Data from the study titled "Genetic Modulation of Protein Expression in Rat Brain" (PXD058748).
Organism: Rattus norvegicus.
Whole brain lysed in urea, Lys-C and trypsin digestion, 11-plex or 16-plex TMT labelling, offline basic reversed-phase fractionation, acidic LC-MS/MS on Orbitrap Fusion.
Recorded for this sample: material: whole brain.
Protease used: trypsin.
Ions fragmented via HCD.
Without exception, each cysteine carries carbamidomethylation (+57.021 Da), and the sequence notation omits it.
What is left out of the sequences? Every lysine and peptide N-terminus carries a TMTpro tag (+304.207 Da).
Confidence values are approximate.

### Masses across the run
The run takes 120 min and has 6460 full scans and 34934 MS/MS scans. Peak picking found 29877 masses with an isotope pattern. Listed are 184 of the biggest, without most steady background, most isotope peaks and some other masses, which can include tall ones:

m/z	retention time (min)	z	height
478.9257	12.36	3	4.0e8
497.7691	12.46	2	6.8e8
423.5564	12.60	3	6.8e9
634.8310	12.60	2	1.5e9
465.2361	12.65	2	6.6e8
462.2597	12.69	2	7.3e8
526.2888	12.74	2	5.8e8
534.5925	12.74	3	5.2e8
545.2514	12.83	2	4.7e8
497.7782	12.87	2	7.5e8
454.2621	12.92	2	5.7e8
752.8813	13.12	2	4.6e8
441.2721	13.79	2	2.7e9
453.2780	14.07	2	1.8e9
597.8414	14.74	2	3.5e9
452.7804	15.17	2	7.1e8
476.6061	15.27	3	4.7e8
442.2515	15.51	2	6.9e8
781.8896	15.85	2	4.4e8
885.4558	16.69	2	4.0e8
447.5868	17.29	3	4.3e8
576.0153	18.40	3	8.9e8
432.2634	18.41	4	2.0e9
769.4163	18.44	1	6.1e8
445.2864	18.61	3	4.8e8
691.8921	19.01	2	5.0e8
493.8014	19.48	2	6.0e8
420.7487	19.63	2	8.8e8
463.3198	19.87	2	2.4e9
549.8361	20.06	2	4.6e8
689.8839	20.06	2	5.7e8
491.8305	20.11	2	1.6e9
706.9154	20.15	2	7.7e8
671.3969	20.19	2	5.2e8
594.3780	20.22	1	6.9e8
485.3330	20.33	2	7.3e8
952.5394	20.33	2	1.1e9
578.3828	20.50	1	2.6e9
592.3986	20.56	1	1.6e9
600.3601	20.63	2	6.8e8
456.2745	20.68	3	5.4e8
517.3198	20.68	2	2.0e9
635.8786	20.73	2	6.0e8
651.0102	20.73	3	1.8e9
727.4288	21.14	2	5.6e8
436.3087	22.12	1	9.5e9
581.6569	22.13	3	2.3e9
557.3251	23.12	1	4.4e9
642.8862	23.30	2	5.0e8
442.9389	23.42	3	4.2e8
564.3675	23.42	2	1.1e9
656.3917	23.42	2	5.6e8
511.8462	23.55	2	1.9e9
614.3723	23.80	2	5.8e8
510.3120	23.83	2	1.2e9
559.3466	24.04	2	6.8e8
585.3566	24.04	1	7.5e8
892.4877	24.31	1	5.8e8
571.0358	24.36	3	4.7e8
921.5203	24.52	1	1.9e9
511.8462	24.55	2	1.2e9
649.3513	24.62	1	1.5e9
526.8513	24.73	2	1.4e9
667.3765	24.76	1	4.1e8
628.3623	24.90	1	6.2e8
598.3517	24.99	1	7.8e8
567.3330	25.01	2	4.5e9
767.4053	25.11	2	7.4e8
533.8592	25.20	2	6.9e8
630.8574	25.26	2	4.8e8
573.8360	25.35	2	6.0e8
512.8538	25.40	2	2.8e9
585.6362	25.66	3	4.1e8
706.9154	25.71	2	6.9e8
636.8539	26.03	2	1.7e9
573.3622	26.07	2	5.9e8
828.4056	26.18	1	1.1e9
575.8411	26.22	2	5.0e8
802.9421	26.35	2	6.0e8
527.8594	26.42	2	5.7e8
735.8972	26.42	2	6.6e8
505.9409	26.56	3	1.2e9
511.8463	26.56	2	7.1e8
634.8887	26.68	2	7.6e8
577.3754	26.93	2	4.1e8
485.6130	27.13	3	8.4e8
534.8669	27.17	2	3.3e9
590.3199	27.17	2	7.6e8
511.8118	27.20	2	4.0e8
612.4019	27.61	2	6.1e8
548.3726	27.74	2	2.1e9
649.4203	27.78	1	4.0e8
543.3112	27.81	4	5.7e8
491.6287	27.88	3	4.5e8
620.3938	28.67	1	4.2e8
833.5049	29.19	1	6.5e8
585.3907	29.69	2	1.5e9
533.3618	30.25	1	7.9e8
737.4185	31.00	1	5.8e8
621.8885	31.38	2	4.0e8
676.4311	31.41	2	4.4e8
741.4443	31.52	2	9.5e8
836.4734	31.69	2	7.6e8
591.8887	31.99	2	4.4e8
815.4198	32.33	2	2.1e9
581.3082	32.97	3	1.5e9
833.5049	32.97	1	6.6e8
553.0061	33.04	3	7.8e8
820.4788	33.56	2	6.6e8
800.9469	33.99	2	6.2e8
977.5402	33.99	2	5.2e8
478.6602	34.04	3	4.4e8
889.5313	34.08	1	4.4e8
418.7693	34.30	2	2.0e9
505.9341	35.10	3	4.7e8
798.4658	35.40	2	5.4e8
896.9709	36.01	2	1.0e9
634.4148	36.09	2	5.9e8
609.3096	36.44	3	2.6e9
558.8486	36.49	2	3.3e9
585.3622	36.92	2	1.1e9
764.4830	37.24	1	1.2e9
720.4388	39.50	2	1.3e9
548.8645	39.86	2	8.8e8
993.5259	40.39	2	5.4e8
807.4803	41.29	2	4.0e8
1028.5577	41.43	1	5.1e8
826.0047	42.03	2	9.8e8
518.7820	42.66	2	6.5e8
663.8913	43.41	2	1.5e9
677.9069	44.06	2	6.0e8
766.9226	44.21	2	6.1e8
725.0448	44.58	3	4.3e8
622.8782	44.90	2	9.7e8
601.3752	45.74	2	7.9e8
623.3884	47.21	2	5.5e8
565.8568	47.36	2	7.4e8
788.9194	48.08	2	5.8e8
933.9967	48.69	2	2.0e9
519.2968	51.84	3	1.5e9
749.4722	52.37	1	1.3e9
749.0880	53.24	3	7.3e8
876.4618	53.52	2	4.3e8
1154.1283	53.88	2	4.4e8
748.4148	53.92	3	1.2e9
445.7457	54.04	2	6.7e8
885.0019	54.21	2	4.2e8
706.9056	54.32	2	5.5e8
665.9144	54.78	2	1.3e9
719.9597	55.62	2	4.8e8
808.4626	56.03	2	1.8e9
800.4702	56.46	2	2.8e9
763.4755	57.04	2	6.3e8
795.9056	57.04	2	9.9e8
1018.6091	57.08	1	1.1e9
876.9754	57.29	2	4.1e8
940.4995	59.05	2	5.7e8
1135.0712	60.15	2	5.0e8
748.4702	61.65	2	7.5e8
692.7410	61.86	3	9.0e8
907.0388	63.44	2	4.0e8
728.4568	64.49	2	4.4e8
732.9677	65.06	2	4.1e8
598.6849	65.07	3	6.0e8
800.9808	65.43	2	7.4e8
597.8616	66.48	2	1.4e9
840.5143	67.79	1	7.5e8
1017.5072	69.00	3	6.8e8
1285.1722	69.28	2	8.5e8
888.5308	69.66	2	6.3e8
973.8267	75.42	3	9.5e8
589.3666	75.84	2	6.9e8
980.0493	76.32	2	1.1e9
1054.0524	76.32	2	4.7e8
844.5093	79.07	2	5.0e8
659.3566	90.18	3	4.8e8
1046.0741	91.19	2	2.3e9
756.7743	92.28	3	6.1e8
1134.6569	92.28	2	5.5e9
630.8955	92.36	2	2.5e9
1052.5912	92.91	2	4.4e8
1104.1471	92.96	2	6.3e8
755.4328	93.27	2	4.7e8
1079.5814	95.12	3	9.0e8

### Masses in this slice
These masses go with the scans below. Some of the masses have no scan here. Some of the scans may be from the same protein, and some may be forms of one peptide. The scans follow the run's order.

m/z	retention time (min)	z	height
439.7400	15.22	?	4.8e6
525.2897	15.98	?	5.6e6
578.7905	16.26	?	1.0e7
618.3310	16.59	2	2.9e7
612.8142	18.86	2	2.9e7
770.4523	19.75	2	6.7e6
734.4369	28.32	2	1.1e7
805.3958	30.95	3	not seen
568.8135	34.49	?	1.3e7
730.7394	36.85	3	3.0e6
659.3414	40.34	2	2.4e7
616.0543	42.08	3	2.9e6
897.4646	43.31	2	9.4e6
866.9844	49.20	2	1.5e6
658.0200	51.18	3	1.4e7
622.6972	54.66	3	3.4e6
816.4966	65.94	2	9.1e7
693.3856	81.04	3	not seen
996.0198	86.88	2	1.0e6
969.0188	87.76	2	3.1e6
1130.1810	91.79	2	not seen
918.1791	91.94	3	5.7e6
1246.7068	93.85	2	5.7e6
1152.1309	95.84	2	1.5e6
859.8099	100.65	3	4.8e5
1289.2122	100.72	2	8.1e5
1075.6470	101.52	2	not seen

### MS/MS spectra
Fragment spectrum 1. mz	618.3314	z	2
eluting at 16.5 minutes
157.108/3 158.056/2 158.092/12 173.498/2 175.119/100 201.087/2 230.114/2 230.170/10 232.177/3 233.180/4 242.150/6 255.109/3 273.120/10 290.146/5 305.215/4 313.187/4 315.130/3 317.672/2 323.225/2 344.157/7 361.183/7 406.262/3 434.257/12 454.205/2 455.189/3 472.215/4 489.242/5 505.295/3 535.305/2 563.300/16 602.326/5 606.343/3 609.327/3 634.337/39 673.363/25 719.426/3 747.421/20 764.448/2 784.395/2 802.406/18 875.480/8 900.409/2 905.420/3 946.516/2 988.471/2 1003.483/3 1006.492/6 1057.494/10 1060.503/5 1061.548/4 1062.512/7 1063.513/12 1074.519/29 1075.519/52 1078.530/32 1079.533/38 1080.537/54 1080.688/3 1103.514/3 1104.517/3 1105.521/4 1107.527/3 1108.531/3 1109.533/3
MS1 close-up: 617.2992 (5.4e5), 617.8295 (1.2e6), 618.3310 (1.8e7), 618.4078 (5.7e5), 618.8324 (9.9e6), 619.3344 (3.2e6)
Suggested sequence: EEALQADR
Conf.: firm, 99%
Protein: E3 ubiquitin-protein ligase UBR4 (Ubr4, Q2TL32)
Peak annotations: y1 at 175.119 | y2 at 290.146 | y3 at 361.183 | y4 at 489.242 | y5 at 602.326 | y6 at 673.363 | y7 at 802.406 | b1 at 434.257 | b2 at 563.300 | b3 at 634.337 | b4 at 747.421 | b5 at 875.480 | b6 at 946.516 | b7 at 1061.548 | y1-H2O at 157.108 | y1-NH3 at 158.092 | y2-NH3 at 273.120 | y3-NH3 at 344.157 | y4-NH3 at 472.215 | y7-H2O at 784.395 | a1 at 406.262 | a2 at 535.305 | a3 at 606.343 | a4 at 719.426 | precursor-H2O^2 at 609.327 | internal EA at 201.087 | internal LQ at 242.150 | internal ALQ at 313.187 | internal QAD at 315.130 | intact tag at 305.215

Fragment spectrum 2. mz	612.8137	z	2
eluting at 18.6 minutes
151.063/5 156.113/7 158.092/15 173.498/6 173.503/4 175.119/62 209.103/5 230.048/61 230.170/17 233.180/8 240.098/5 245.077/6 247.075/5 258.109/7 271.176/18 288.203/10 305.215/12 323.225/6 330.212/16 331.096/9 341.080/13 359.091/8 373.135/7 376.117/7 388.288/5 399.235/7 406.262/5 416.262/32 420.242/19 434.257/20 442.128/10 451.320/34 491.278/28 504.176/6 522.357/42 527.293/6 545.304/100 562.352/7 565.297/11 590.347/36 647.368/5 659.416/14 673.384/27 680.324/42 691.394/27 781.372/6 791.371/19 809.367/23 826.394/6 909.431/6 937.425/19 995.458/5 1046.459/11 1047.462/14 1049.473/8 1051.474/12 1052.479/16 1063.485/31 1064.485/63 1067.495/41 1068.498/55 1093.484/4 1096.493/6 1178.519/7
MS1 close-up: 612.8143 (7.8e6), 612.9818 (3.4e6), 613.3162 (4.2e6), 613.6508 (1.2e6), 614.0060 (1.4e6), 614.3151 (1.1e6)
Suggested sequence: EMDEQIR
Conf.: firm, 99%
Protein: Tropomyosin alpha-3 chain (Tpm3, Q63610)
Peak annotations: y1 at 175.119 | y2 at 288.203 | y3 at 416.262 | y4 at 545.304 | y6 at 791.371 | b1 at 434.257 | b2 at 565.297 | b3 at 680.324 | b4 at 809.367 | b5 at 937.425 | y1-NH3 at 158.092 | y2-NH3 at 271.176 | y3-NH3 at 399.235 | y4-H2O at 527.293 | a1 at 406.262 | a4 at 781.372 | a5 at 909.431 | internal DEQ at 373.135 | internal MDE at 376.117 | internal MDEQ at 504.176 | intact tag at 305.215

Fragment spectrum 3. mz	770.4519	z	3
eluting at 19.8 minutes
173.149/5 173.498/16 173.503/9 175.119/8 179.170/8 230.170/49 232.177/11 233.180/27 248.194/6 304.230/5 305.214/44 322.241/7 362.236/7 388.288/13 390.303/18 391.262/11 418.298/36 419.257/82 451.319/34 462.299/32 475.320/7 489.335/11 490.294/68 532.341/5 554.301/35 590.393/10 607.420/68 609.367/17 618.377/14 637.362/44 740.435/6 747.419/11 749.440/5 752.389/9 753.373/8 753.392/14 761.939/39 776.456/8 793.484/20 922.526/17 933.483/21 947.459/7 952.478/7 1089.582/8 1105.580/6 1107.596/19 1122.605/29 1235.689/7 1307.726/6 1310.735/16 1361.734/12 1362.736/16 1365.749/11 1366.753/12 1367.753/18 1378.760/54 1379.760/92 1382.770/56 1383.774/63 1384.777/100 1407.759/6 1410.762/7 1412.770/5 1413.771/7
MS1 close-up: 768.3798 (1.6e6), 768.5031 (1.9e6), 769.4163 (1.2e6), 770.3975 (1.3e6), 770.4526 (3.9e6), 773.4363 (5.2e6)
Suggested sequence: EAKHIAEEADRK
Conf.: good, 90%
Protein: Tropomyosin alpha-3 chain (Tpm3, Q63610) (or a close relative)
Peak annotations: y1 at 451.319 | y2 at 607.420 | y4 at 793.484 | y5 at 922.526 | y7 at 1122.605 | y8 at 1235.689 | y2-NH3 at 590.393 | y4-NH3 at 776.456 | y7-NH3 at 1105.580 | intact tag at 305.214

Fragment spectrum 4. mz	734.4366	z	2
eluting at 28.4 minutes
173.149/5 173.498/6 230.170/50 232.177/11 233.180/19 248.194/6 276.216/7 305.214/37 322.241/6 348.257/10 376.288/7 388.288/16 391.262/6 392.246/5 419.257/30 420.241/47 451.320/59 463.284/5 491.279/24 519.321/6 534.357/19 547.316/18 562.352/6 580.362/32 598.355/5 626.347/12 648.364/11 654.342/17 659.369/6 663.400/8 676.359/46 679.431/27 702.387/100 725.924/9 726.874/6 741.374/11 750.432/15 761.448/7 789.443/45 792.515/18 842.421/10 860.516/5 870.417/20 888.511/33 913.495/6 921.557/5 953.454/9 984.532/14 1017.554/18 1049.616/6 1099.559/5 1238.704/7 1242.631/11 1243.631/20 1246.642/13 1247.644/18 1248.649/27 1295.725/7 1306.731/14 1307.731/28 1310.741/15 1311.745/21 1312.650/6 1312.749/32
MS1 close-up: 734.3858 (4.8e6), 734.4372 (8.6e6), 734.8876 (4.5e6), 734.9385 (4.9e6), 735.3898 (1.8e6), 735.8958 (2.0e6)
Suggested sequence: NQELVEK
Conf.: firm, 99%
Protein: Janus kinase and microtubule interacting protein 3 (Jakmip3, D3ZXX4)
Peak annotations: y1 at 451.320 | y2 at 580.362 | y3 at 679.431 | y4 at 792.515 | y5 at 921.557 | y6 at 1049.616 | b1 at 419.257 | b2 at 547.316 | b3 at 676.359 | b4 at 789.443 | b5 at 888.511 | b6 at 1017.554 | y2-H2O at 562.352 | a1 at 391.262 | a2 at 519.321 | a3 at 648.364 | a4 at 761.448 | a5 at 860.516 | precursor-NH3^2 at 725.924 | intact tag at 305.214

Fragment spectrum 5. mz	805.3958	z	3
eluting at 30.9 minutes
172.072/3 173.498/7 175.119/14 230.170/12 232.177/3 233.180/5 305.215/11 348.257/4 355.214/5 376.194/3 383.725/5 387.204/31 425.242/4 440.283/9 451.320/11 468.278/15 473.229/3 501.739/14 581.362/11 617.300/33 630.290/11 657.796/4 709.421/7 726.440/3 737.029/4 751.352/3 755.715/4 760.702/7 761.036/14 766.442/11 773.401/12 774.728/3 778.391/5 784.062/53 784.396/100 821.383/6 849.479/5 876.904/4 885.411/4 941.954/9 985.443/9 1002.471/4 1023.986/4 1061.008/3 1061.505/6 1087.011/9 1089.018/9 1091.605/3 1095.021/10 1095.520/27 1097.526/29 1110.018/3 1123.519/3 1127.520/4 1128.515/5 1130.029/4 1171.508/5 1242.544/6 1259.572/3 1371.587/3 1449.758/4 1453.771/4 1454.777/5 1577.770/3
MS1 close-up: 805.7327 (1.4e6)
Suggested sequence: YLQGM[+15.9949]LEAGEGGDRPGSGGSR
Conf.: firm, 99%
Protein: PDZ and LIM domain protein 4 (Pdlim4, P36202)
Peak annotations: y1 at 175.119 | y4 at 376.194 | y7 at 617.300 | y8 at 773.401 | y8^2 at 387.204 | y10^2 at 473.229 | y11 at 1002.471 | y11^2 at 501.739 | y14 at 1259.572 | y14^2 at 630.290 | y16^2 at 751.352 | b1 at 468.278 | b2 at 581.362 | b3 at 709.421 | b4 at 766.442 | y11-NH3 at 985.443 | y13-NH3 at 1171.508 | y14-NH3 at 1242.544 | y15-NH3 at 1371.587 | b5-CH4SO at 849.479 | b7-CH4SO at 1091.605 | b13-CH4SO at 1577.770 | a1 at 440.283 | precursor-CH4SO^3 at 784.062 | intact tag at 305.215 | precursor-CH4SO^3 13C at 784.396

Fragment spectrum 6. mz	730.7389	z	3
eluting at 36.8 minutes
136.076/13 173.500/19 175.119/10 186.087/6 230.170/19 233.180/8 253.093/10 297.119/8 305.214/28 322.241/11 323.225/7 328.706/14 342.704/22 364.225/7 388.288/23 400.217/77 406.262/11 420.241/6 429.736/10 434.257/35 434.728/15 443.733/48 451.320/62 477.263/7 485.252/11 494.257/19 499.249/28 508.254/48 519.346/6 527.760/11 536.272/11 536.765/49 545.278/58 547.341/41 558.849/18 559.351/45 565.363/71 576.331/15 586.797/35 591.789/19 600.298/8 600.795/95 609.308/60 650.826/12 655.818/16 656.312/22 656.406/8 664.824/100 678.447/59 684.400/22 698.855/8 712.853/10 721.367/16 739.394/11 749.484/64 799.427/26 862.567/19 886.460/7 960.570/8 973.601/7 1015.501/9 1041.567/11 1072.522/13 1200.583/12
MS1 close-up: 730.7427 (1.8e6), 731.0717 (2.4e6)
Suggested sequence: ELHDSEGQQLALNK
Conf.: firm, 99%
Protein: Serine/threonine-protein kinase MRCK alpha (Cdc42bpa, O54874)
Peak annotations: y1 at 451.320 | y2 at 565.363 | y3 at 678.447 | y4 at 749.484 | y5 at 862.567 | b1 at 434.257 | b2 at 547.341 | b3 at 684.400 | b3^2 at 342.704 | b4 at 799.427 | b4^2 at 400.217 | b5 at 886.460 | b5^2 at 443.733 | b6 at 1015.501 | b6^2 at 508.254 | b7 at 1072.522 | b7^2 at 536.765 | b8 at 1200.583 | b8^2 at 600.795 | b9^2 at 664.824 | b10^2 at 721.367 | y6-NH3 at 973.601 | b5-H2O^2 at 434.728 | b6-H2O^2 at 499.249 | b7-H2O^2 at 527.760 | b8-H2O^2 at 591.789 | b9-H2O^2 at 655.818 | b9-NH3^2 at 656.312 | b10-NH3^2 at 712.853 | a1 at 406.262 | a2 at 519.346 | a3 at 656.406 | internal GQ at 186.087 | internal HD at 253.093 | intact tag at 305.214

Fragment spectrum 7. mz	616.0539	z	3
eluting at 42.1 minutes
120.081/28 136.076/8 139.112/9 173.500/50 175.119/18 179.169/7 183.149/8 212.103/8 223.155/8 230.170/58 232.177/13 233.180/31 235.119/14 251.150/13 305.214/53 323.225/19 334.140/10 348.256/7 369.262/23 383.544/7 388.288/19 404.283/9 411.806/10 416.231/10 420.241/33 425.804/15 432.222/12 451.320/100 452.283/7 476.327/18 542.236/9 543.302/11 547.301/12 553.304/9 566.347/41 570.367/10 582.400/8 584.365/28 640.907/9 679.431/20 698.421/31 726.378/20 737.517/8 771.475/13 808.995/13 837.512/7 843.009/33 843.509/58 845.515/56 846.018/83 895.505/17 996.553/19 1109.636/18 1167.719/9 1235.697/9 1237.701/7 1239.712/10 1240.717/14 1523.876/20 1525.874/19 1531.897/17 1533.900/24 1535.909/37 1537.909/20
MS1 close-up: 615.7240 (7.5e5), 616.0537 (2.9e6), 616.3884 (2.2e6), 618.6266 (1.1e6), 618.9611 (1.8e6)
Suggested sequence: KLTSELDK
Conf.: firm, 99%
Protein: Serine/threonine-protein kinase MRCK alpha (Cdc42bpa, O54874)
Peak annotations: y1 at 451.320 | y2 at 566.347 | y3 at 679.431 | y5 at 895.505 | y6 at 996.553 | y7 at 1109.636 | b1 at 737.517 | b1^2 at 369.262 | b2^2 at 425.804 | b3^2 at 476.327 | b5 at 1167.719 | b5^2 at 584.365 | b6^2 at 640.907 | b7^2 at 698.421 | intact tag at 305.214

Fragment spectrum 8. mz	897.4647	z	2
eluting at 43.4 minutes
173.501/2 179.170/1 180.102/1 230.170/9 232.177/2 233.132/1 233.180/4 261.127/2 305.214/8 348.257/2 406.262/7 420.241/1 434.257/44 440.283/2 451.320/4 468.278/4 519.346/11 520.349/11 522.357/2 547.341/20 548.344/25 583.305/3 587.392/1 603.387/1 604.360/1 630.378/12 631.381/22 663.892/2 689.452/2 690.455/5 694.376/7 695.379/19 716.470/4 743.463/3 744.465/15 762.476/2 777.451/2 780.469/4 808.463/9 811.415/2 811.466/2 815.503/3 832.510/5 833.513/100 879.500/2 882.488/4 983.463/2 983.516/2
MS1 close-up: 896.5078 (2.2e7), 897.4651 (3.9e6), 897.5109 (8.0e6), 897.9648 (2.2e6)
Suggested sequence: YDLDGDASMAK
Conf.: good, 90%
Protein: Serine/threonine-protein kinase TBK1 (Tbk1, D4A7D3)
Peak annotations: y1 at 451.320 | y2 at 522.357 | y5 at 811.466 | y7 at 983.516 | b1 at 468.278 | b2 at 583.305 | b4 at 811.415 | b6 at 983.463 | a1 at 440.283 | intact tag at 305.214

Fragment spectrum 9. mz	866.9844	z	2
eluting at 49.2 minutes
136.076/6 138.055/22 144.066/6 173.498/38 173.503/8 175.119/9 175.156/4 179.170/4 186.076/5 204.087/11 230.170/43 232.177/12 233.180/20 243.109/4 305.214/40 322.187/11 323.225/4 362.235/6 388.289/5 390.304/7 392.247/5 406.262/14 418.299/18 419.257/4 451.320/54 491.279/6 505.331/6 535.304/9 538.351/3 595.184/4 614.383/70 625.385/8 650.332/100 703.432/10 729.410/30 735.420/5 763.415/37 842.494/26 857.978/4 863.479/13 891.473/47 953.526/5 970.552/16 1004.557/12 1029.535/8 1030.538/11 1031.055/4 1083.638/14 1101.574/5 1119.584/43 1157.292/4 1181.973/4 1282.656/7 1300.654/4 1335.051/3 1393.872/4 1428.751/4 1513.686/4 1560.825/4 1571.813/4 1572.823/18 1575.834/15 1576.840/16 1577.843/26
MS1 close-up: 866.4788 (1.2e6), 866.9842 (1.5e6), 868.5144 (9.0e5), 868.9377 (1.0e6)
Suggested sequence: TEDIQLDYK
Conf.: firm, 99%
Protein: Matrix remodeling-associated protein 8 (Mxra8, A0A0G2KB26)
Peak annotations: y1 at 451.320 | y2 at 614.383 | y3 at 729.410 | y4 at 842.494 | y5 at 970.552 | y6 at 1083.638 | b1 at 406.262 | b2 at 535.304 | b3 at 650.332 | b4 at 763.415 | b5 at 891.473 | b6 at 1004.557 | b7 at 1119.584 | b8 at 1282.656 | y5-NH3 at 953.526 | b7-H2O at 1101.574 | a4 at 735.420 | a5 at 863.479 | precursor-H2O^2 at 857.978 | immonium Y at 136.076 | intact tag at 305.214

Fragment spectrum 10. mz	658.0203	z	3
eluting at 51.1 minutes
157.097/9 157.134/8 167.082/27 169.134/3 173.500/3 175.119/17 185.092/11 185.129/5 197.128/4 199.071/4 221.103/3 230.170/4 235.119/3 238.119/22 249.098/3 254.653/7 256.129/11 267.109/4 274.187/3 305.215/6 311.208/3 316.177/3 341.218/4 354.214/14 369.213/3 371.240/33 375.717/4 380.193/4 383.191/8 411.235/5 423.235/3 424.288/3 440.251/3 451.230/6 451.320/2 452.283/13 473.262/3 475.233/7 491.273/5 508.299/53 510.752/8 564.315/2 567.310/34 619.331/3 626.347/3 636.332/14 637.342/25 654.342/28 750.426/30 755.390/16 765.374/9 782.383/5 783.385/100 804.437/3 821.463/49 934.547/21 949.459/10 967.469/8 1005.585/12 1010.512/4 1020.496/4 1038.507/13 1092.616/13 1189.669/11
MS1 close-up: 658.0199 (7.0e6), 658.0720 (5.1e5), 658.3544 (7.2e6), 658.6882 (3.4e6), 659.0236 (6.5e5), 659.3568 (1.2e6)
Suggested sequence: FDSEPSALALEHPVR
Conf.: firm, 99%
Protein: Protein SON (Son, F1MAQ7)
Peak annotations: y1 at 175.119 | y2 at 274.187 | y3 at 371.240 | y4 at 508.299 | y4^2 at 254.653 | y5 at 637.342 | y6 at 750.426 | y6^2 at 375.717 | y7 at 821.463 | y7^2 at 411.235 | y8 at 934.547 | y9 at 1005.585 | y10 at 1092.616 | y11 at 1189.669 | b1 at 452.283 | b2 at 567.310 | b3 at 654.342 | b4 at 783.385 | b6 at 967.469 | b7 at 1038.507 | y3-NH3 at 354.214 | y4-NH3 at 491.273 | y5-H2O at 619.331 | y7-NH3 at 804.437 | b3-H2O at 636.332 | b4-H2O at 765.374 | b6-H2O at 949.459 | b7-H2O at 1020.496 | a1 at 424.288 | a3 at 626.347 | a4 at 755.390 | a7 at 1010.512 | internal PS-CO at 157.097 | internal AL-CO at 157.134 | internal PS-H2O at 167.082 | internal PV-CO at 169.134 | internal PS at 185.092 | internal AL at 185.129 | internal PV at 197.128 | internal HP at 235.119 | internal PSA-H2O at 238.119 | internal EH-H2O at 249.098 | internal PSA at 256.129 | internal EH at 267.109 | internal PSAL at 369.213 | internal LEH at 380.193 | internal PSALA at 440.251 | internal ALEH at 451.230 | intact tag at 305.215

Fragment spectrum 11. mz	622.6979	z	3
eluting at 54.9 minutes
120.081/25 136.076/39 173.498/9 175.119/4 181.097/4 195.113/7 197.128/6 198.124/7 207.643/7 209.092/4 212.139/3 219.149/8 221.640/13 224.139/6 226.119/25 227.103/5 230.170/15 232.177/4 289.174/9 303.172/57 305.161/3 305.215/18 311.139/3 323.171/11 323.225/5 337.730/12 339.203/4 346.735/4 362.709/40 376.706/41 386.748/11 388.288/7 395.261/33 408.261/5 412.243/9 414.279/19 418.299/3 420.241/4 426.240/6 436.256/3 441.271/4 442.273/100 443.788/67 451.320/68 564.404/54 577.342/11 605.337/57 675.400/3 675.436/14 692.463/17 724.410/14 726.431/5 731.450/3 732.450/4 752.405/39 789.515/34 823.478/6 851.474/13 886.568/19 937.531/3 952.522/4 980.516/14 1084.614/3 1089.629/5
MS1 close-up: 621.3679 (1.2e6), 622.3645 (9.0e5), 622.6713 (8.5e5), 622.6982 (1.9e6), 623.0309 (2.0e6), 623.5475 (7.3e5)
Suggested sequence: HYFVEPPQLK
Conf.: firm, 99%
Protein: Membrane-bound glycerophospholipid O-acyltransferase 2 (Mboat2, Q3T1J2)
Peak annotations: y1 at 451.320 | y2 at 564.404 | y3 at 692.463 | y3^2 at 346.735 | y4 at 789.515 | y4^2 at 395.261 | y5 at 886.568 | y5^2 at 443.788 | b1 at 442.273 | b1^2 at 221.640 | b2 at 605.337 | b2^2 at 303.172 | b3 at 752.405 | b3^2 at 376.706 | b4 at 851.474 | b4^2 at 426.240 | b5 at 980.516 | y3-NH3 at 675.436 | y4-NH3^2 at 386.748 | a1 at 414.279 | a2 at 577.342 | a3 at 724.410 | a4 at 823.478 | a5 at 952.522 | internal PP at 195.113 | internal PQ-CO at 198.124 | internal EP-H2O at 209.092 | internal PQ at 226.119 | internal EP at 227.103 | internal YF at 311.139 | internal PPQ at 323.171 | internal PQL at 339.203 | internal PPQL at 436.256 | immonium F at 120.081 | immonium Y at 136.076 | intact tag at 305.215

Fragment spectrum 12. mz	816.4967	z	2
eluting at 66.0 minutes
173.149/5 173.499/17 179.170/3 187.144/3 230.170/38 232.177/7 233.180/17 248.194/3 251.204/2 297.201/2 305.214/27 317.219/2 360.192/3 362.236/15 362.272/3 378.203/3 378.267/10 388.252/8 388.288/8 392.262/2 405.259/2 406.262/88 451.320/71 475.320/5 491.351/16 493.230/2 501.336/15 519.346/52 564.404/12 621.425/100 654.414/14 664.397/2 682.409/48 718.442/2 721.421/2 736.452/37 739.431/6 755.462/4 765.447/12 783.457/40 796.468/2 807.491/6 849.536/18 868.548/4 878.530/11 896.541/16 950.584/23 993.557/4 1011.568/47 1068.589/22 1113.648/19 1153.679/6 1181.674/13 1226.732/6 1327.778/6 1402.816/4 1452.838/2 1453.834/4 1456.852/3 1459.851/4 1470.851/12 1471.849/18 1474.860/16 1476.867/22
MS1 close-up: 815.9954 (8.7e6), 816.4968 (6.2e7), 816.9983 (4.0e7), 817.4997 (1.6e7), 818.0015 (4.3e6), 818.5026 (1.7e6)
Suggested sequence: TIYTIDGLK
Conf.: firm, 99%
Protein: Serine/threonine-protein kinase DCLK1 (Dclk1, A0A8I5ZWQ8)
Peak annotations: y1 at 451.320 | y2 at 564.404 | y3 at 621.425 | y4 at 736.452 | y5 at 849.536 | y6 at 950.584 | y7 at 1113.648 | y8 at 1226.732 | b1 at 406.262 | b2 at 519.346 | b3 at 682.409 | b4 at 783.457 | b5 at 896.541 | b6 at 1011.568 | b7 at 1068.589 | b8 at 1181.674 | y4-H2O at 718.442 | b2-H2O at 501.336 | b3-H2O at 664.397 | b4-H2O at 765.447 | b5-H2O at 878.530 | b6-H2O at 993.557 | a1 at 378.267 | a2 at 491.351 | a3 at 654.414 | a4 at 755.462 | a5 at 868.548 | a8 at 1153.679 | precursor-H2O^2 at 807.491 | internal IYT-H2O at 360.192 | internal IYT at 378.203 | internal YTID at 493.230 | intact tag at 305.214

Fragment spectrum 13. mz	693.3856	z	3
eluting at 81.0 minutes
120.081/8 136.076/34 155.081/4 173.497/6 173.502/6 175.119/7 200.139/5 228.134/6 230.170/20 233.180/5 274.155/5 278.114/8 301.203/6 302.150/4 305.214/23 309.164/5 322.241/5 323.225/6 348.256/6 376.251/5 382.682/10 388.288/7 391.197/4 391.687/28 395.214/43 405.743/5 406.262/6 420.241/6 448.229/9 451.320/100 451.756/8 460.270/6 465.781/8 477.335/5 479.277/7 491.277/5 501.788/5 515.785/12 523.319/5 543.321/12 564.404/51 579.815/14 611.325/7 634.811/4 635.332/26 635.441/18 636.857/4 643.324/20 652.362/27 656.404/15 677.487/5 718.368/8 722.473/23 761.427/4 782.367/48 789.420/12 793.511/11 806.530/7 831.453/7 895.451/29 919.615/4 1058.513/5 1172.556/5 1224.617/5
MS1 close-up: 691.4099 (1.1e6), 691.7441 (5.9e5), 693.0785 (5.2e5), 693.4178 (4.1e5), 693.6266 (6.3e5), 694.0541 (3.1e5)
Suggested sequence: DASGM[+15.9949]LYNLASAIK
Conf.: firm, 99%
Protein: Serine/threonine-protein kinase DCLK1 (Dclk1, A0A8I5ZWQ8)
Peak annotations: y1 at 451.320 | y2 at 564.404 | y3 at 635.441 | y4 at 722.473 | y5 at 793.511 | b1 at 420.241 | b2 at 491.277 | b4 at 635.332 | b5 at 782.367 | b6 at 895.451 | b7 at 1058.513 | b8 at 1172.556 | b5-CH4SO at 718.368 | b6-CH4SO at 831.453 | internal NL-CO at 200.139 | internal NL at 228.134 | internal YN at 278.114 | internal LYN at 391.197 | immonium Y at 136.076 | intact tag at 305.214

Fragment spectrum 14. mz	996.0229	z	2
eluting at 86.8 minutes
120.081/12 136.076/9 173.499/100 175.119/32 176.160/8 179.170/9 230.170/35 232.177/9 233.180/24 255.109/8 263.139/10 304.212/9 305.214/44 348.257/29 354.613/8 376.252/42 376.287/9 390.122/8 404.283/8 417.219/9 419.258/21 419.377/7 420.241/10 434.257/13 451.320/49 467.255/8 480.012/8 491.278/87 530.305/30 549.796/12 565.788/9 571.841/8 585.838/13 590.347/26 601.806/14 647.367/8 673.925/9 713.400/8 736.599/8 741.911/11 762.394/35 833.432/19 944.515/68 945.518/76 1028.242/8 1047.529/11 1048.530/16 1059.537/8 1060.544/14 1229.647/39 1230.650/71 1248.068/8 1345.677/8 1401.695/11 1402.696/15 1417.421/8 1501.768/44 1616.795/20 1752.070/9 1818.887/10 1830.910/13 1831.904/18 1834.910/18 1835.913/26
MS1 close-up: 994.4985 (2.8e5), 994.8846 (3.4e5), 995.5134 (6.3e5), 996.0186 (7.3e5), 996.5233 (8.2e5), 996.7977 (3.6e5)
Suggested sequence: ADVGDAVDTALEQLNR
Conf.: firm, 99%
Protein: Hexosyltransferase (Chpf2, D4ADR5)
Peak annotations: y1 at 175.119 | y4 at 530.305 | y8 at 944.515 | y9 at 1059.537 | y11 at 1229.647 | y13 at 1401.695 | b1 at 376.252 | b2 at 491.278 | b3 at 590.347 | b4 at 647.367 | b5 at 762.394 | b6 at 833.432 | b8 at 1047.529 | a1 at 348.257 | intact tag at 305.214 | y8 13C at 945.518 | y13 13C at 1402.696

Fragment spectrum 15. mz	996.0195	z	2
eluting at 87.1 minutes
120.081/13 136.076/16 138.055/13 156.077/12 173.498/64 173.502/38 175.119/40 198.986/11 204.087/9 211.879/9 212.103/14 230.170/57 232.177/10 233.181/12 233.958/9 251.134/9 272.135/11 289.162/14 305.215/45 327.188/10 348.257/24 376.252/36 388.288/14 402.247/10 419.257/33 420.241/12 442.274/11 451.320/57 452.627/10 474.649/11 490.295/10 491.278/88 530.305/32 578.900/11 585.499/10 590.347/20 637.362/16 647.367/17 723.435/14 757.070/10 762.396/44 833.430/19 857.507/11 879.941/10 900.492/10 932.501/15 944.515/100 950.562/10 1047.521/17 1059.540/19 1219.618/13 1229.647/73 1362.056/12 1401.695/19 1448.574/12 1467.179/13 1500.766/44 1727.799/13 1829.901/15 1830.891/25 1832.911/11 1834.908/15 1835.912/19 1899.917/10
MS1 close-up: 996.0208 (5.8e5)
Same precursor as scan 14 and at about the same time. Recurring here: that scan's b6, b8, y1, y4, y8, y9, y11 and y13.
Suggested sequence: ADVGDAVDTALEQLNR
Conf.: firm, 99%
Protein: Hexosyltransferase (Chpf2, D4ADR5)
Peak annotations: y1 at 175.119 | y2 at 289.162 | y3 at 402.247 | y4 at 530.305 | y8 at 944.515 | y9 at 1059.540 | y11 at 1229.647 | y13 at 1401.695 | y14 at 1500.766 | b1 at 376.252 | b2 at 491.278 | b3 at 590.347 | b4 at 647.367 | b5 at 762.396 | b6 at 833.430 | b7 at 932.501 | b8 at 1047.521 | b10 at 1219.618 | y2-NH3 at 272.135 | a1 at 348.257 | intact tag at 305.215

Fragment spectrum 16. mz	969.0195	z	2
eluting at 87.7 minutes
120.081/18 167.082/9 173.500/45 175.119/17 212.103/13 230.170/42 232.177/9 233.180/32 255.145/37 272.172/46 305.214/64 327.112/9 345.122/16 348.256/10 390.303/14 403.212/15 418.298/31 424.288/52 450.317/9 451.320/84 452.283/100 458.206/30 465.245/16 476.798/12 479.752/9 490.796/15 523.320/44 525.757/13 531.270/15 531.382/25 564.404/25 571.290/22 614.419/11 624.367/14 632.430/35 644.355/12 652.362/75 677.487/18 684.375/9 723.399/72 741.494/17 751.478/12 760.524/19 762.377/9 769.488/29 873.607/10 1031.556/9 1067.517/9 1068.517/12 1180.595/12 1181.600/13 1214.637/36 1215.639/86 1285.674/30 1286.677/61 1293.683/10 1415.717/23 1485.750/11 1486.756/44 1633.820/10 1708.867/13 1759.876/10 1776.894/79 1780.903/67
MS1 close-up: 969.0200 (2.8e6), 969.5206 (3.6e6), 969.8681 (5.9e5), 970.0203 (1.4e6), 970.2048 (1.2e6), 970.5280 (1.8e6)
Suggested sequence: FAEAPSCLIIQMPR
Conf.: firm, 99%
Protein: Ubiquitin carboxyl-terminal hydrolase CYLD (Cyld, Q66H62)
Peak annotations: y1 at 175.119 | y2 at 272.172 | y3 at 403.212 | y4 at 531.270 | y5 at 644.355 | y10 at 1214.637 | y11 at 1285.674 | y13 at 1485.750 | b1 at 452.283 | b2 at 523.320 | b3 at 652.362 | b4 at 723.399 | b7 at 1067.517 | b8 at 1180.595 | b9 at 1293.683 | y2-NH3 at 255.145 | a1 at 424.288 | a3 at 624.367 | internal PSC-H2O at 327.112 | internal PSC at 345.122 | internal PSCL at 458.206 | internal PSCLI at 571.290 | internal PSCLII at 684.375 | immonium F at 120.081 | intact tag at 305.214 | b7 13C at 1068.517 | b8 13C at 1181.600

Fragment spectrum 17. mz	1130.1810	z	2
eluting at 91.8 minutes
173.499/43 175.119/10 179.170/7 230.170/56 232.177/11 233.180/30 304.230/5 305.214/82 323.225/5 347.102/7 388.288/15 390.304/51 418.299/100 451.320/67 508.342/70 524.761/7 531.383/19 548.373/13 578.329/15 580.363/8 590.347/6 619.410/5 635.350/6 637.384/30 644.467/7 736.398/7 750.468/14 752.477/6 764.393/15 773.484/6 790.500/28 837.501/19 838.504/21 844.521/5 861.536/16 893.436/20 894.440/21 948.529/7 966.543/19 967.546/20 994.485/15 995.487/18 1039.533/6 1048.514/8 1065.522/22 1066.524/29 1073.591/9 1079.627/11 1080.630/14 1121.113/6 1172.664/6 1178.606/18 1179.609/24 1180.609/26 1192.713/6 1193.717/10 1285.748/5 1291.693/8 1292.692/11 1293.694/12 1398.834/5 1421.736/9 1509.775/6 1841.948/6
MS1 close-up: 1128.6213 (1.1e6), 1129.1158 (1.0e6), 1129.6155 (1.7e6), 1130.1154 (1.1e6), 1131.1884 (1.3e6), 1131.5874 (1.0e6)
Suggested sequence: LIQNANDVLIAPLEK
Conf.: firm, 99%
Protein: Rho GTPase activating protein 42 (Arhgap42, A0A8I6APV4)
Peak annotations: y1 at 451.320 | y2 at 580.363 | y4 at 790.500 | y5 at 861.536 | b1 at 418.299 | b2 at 531.383 | b4 at 773.484 | b5 at 844.521 | b7 at 1073.591 | b8 at 1172.664 | b9 at 1285.748 | b10 at 1398.834 | a1 at 390.304 | intact tag at 305.214

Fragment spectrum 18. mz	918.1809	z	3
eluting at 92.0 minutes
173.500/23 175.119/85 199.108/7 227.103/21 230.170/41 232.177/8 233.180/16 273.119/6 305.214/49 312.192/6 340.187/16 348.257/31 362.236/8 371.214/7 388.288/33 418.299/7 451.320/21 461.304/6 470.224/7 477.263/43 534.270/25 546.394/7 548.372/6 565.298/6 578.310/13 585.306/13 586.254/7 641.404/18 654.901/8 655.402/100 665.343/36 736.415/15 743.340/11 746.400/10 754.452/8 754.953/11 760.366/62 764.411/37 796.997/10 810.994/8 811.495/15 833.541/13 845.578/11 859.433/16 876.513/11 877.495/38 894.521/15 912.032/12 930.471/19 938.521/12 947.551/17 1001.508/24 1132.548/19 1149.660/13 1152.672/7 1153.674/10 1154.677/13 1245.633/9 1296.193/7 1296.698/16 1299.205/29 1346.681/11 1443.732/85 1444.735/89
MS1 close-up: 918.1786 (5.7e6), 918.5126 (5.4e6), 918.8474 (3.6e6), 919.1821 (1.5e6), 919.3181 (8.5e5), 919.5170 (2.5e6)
Suggested sequence: GDTSVLKPTLMAAVPEIMDR
Conf.: firm, 99%
Protein: Fatty acid CoA ligase Acsl3 (Acsl3, Q63151)
Peak annotations: y1 at 175.119 | y4 at 534.270 | y6 at 760.366 | y7 at 859.433 | y8 at 930.471 | y9 at 1001.508 | y10 at 1132.548 | y11 at 1245.633 | y12 at 1346.681 | y13 at 1443.732 | y14^2 at 938.521 | b1 at 362.236 | b2 at 477.263 | b3 at 578.310 | b4 at 665.343 | b5 at 764.411 | b6 at 877.495 | b7^2 at 655.402 | b9^2 at 754.452 | b10^2 at 810.994 | b11^2 at 876.513 | b12^2 at 912.032 | b13^2 at 947.551 | y2-NH3 at 273.119 | y6-NH3 at 743.340 | b5-H2O at 746.400 | a5 at 736.415 | internal PT at 199.108 | internal PE at 227.103 | internal PTL at 312.192 | internal PEI at 340.187 | internal LK at 546.394 | internal PTLMAA at 585.306 | internal PEIMD at 586.254 | intact tag at 305.214 | b9^2 13C at 754.953 | b10^2 13C at 811.495 | y13 13C at 1444.735

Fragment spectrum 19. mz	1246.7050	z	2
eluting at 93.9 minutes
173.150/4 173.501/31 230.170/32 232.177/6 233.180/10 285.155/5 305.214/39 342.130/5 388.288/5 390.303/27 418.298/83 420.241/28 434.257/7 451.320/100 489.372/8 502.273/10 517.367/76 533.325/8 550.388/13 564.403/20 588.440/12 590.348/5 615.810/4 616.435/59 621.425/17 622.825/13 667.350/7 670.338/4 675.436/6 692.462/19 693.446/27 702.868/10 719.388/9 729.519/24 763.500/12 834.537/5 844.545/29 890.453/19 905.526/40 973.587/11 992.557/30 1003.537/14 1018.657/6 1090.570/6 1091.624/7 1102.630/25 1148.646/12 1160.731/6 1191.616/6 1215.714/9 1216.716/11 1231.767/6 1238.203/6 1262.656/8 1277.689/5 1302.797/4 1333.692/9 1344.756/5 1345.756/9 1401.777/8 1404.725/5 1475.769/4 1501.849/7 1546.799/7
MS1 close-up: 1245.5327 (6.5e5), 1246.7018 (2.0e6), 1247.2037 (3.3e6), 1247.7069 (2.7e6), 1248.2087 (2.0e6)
Suggested sequence: LVVLDEELEGVSPDELK
Conf.: firm, 99%
Protein: Glia maturation factor beta (Gmfb, Q63228)
Peak annotations: y1 at 451.320 | y2 at 564.403 | y3 at 693.446 | y5 at 905.526 | y6 at 992.557 | y7 at 1091.624 | y8 at 1148.646 | y9 at 1277.689 | b1 at 418.298 | b2 at 517.367 | b3 at 616.435 | b4 at 729.519 | b5 at 844.545 | b6 at 973.587 | b7 at 1102.630 | b8 at 1215.714 | b9 at 1344.756 | b10 at 1401.777 | y3-H2O at 675.436 | a1 at 390.303 | a2 at 489.372 | a3 at 588.440 | internal PDE at 342.130 | intact tag at 305.214 | b8 13C at 1216.716
Likely co-fragmented peptide: DIGEGNLSTAAAAALAAAAVK [z=2] - b2 at 533.325 | y2 at 550.388 | b3 at 590.348 | y3 at 621.425 | y4 at 692.462 | b4 at 719.388 | y5 at 763.500 | y6 at 834.537 | b6 at 890.453 | b7 at 1003.537 | y8 at 1018.657 | b8 at 1090.570 | y10 at 1160.731 | b9 at 1191.616 | y11 at 1231.767 | b10 at 1262.656 | y12 at 1302.797 | b11 at 1333.692 | b12 at 1404.725 | b13 at 1475.769 | b14 at 1546.799

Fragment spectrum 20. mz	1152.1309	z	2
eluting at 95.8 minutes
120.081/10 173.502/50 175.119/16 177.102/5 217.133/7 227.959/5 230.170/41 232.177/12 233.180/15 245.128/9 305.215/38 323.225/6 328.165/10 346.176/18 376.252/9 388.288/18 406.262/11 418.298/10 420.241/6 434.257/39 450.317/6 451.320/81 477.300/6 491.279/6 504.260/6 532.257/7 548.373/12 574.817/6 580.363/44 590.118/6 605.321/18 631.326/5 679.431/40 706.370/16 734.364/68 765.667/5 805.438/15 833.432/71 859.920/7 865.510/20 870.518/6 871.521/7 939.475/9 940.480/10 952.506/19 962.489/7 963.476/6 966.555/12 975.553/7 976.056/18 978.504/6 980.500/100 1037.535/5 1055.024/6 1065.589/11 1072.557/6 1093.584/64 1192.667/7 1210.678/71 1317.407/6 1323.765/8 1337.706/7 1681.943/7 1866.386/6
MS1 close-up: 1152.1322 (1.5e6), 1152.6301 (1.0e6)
Suggested sequence: EGNEVFLPFTWVEK
Conf.: firm, 99%
Protein: heparosan-N-sulfate-glucuronate 5-epimerase (Glce, A6J572)
Peak annotations: y1 at 451.320 | y2 at 580.363 | y3 at 679.431 | y4 at 865.510 | y5 at 966.555 | y7 at 1210.678 | y8 at 1323.765 | b1 at 434.257 | b2 at 491.279 | b3 at 605.321 | b4 at 734.364 | b5 at 833.432 | b6 at 980.500 | b7 at 1093.584 | b9 at 1337.706 | y7-H2O at 1192.667 | b6-H2O at 962.489 | b6-NH3 at 963.476 | a1 at 406.262 | a4 at 706.370 | a5 at 805.438 | a6 at 952.506 | a7 at 1065.589 | internal PF-CO at 217.133 | internal PF at 245.128 | internal PFT-H2O at 328.165 | internal PFT at 346.176 | internal PFTW at 532.257 | internal PFTWV at 631.326 | immonium F at 120.081 | intact tag at 305.215

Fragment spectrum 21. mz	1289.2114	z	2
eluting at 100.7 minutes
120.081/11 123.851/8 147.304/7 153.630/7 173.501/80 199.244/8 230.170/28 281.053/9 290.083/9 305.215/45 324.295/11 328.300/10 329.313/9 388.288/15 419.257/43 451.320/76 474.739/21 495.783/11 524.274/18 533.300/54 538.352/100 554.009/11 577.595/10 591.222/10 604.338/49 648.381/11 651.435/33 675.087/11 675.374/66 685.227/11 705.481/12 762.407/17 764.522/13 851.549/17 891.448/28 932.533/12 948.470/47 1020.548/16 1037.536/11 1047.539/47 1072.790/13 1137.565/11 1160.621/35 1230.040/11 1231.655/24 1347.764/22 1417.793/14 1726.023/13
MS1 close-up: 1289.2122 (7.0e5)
Suggested sequence: NNAASEGVLASFFNSLLSK
Conf.: firm, 99%
Protein: Dynein light intermediate chain (Dncli2, A6JXV8)
Peak annotations: y1 at 451.320 | y2 at 538.352 | y3 at 651.435 | y4 at 764.522 | y5 at 851.549 | y10 at 1417.793 | b1 at 419.257 | b2 at 533.300 | b3 at 604.338 | b4 at 675.374 | b5 at 762.407 | b6 at 891.448 | b7 at 948.470 | b8 at 1047.539 | b9 at 1160.621 | b10 at 1231.655 | immonium F at 120.081 | intact tag at 305.215

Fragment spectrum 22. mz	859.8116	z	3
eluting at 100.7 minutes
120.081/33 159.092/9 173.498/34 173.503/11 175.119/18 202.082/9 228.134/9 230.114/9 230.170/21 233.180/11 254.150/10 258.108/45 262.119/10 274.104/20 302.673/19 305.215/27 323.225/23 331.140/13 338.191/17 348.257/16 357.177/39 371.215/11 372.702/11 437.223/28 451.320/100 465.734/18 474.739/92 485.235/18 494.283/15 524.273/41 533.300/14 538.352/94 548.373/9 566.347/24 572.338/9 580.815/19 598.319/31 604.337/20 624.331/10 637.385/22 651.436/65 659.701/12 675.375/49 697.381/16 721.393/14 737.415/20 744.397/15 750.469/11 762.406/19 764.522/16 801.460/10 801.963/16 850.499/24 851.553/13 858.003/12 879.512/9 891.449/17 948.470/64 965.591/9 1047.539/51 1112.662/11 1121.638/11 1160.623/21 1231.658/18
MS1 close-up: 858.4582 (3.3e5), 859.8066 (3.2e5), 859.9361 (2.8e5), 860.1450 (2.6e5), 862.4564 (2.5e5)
The same neutral mass as scan 21, at another charge and at about the same time. Recurring here: that scan's b8, b9, b10, y1, y2, y3, y4 and y5.
Suggested sequence: NNAASEGVLASFFNSLLSK
Conf.: firm, 99%
Protein: Dynein light intermediate chain (Dncli2, A6JXV8)
Peak annotations: y1 at 451.320 | y2 at 538.352 | y3 at 651.436 | y4 at 764.522 | y5 at 851.553 | y6 at 965.591 | y7 at 1112.662 | b2 at 533.300 | b3 at 604.337 | b4 at 675.375 | b5 at 762.406 | b6 at 891.449 | b7 at 948.470 | b8 at 1047.539 | b9 at 1160.623 | b10 at 1231.658 | b5-H2O at 744.397 | internal NS at 202.082 | internal AAS at 230.114 | internal FN at 262.119 | internal SEG at 274.104 | immonium F at 120.081 | intact tag at 305.215

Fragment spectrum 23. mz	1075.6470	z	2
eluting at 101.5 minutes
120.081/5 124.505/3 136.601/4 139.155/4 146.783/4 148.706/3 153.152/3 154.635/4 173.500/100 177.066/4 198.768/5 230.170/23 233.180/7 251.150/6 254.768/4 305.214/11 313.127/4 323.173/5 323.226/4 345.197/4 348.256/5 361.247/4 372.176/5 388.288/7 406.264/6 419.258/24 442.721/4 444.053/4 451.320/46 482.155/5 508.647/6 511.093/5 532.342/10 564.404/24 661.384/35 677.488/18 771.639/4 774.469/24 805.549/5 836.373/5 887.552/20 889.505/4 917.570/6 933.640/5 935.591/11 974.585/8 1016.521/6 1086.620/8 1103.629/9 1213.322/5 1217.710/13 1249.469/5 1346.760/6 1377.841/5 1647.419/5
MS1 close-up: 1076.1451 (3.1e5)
Suggested sequence: NLELLSEIEQLIK
Conf.: firm, 99%
Protein: Serine/threonine-protein kinase MRCK alpha (Cdc42bpa, O54874)
Peak annotations: y1 at 451.320 | y2 at 564.404 | y3 at 677.488 | y4 at 805.549 | b1 at 419.258 | b2 at 532.342 | b3 at 661.384 | b4 at 774.469 | b5 at 887.552 | b6 at 974.585 | b7 at 1103.629 | y5-NH3 at 917.570 | internal EIE at 372.176 | intact tag at 305.214

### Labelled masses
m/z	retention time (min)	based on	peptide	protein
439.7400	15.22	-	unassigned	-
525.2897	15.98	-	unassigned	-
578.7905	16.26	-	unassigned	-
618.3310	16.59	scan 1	EEALQADR	Ubr4
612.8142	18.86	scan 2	EMDEQIR	Tpm3
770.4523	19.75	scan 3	EAKHIAEEADRK	Tpm3 (or a close relative)
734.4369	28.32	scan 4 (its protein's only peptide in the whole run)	NQELVEK	Jakmip3 (rests on one peptide)
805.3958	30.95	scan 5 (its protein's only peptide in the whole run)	YLQGM[+15.9949]LEAGEGGDRPGSGGSR	Pdlim4 (rests on one peptide)
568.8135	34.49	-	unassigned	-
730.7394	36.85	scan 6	ELHDSEGQQLALNK	Cdc42bpa
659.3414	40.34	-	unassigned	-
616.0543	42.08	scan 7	KLTSELDK	Cdc42bpa
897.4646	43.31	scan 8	YDLDGDASMAK	Tbk1
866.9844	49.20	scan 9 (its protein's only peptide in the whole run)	TEDIQLDYK	Mxra8 (rests on one peptide)
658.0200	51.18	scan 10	FDSEPSALALEHPVR	Son
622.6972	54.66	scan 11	HYFVEPPQLK	Mboat2
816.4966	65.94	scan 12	TIYTIDGLK	Dclk1
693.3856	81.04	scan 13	DASGM[+15.9949]LYNLASAIK	Dclk1
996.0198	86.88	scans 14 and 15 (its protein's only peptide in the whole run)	ADVGDAVDTALEQLNR	Chpf2 (rests on one peptide)
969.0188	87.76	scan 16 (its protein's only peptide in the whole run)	FAEAPSCLIIQMPR	Cyld (rests on one peptide)
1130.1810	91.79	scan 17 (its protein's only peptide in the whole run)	LIQNANDVLIAPLEK	Arhgap42 (rests on one peptide)
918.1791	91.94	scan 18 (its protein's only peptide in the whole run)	GDTSVLKPTLMAAVPEIMDR	Acsl3 (rests on one peptide)
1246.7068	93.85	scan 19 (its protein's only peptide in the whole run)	LVVLDEELEGVSPDELK	Gmfb (rests on one peptide)
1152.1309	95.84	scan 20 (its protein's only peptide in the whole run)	EGNEVFLPFTWVEK	Glce (rests on one peptide)
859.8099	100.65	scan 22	NNAASEGVLASFFNSLLSK	Dncli2
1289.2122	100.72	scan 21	NNAASEGVLASFFNSLLSK	Dncli2
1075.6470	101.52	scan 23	NLELLSEIEQLIK	Cdc42bpa

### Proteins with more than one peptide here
- Scans 2 and 3: 2 peptides of Tropomyosin alpha-3 chain (Tpm3, Q63610). These scans cover residues 114-125 and 156-162 of its 248 residues. 1 of the peptides could also come from a close relative.
- Scans 6, 7 and 23: 3 peptides of Serine/threonine-protein kinase MRCK alpha (Cdc42bpa, O54874). These scans cover residues 721-734, 778-785 and 921-933 of its 1732 residues.
- Scans 12 and 13: 2 peptides of Serine/threonine-protein kinase DCLK1 (Dclk1, A0A8I5ZWQ8). These scans cover residues 107-115 and 503-516 of its 756 residues.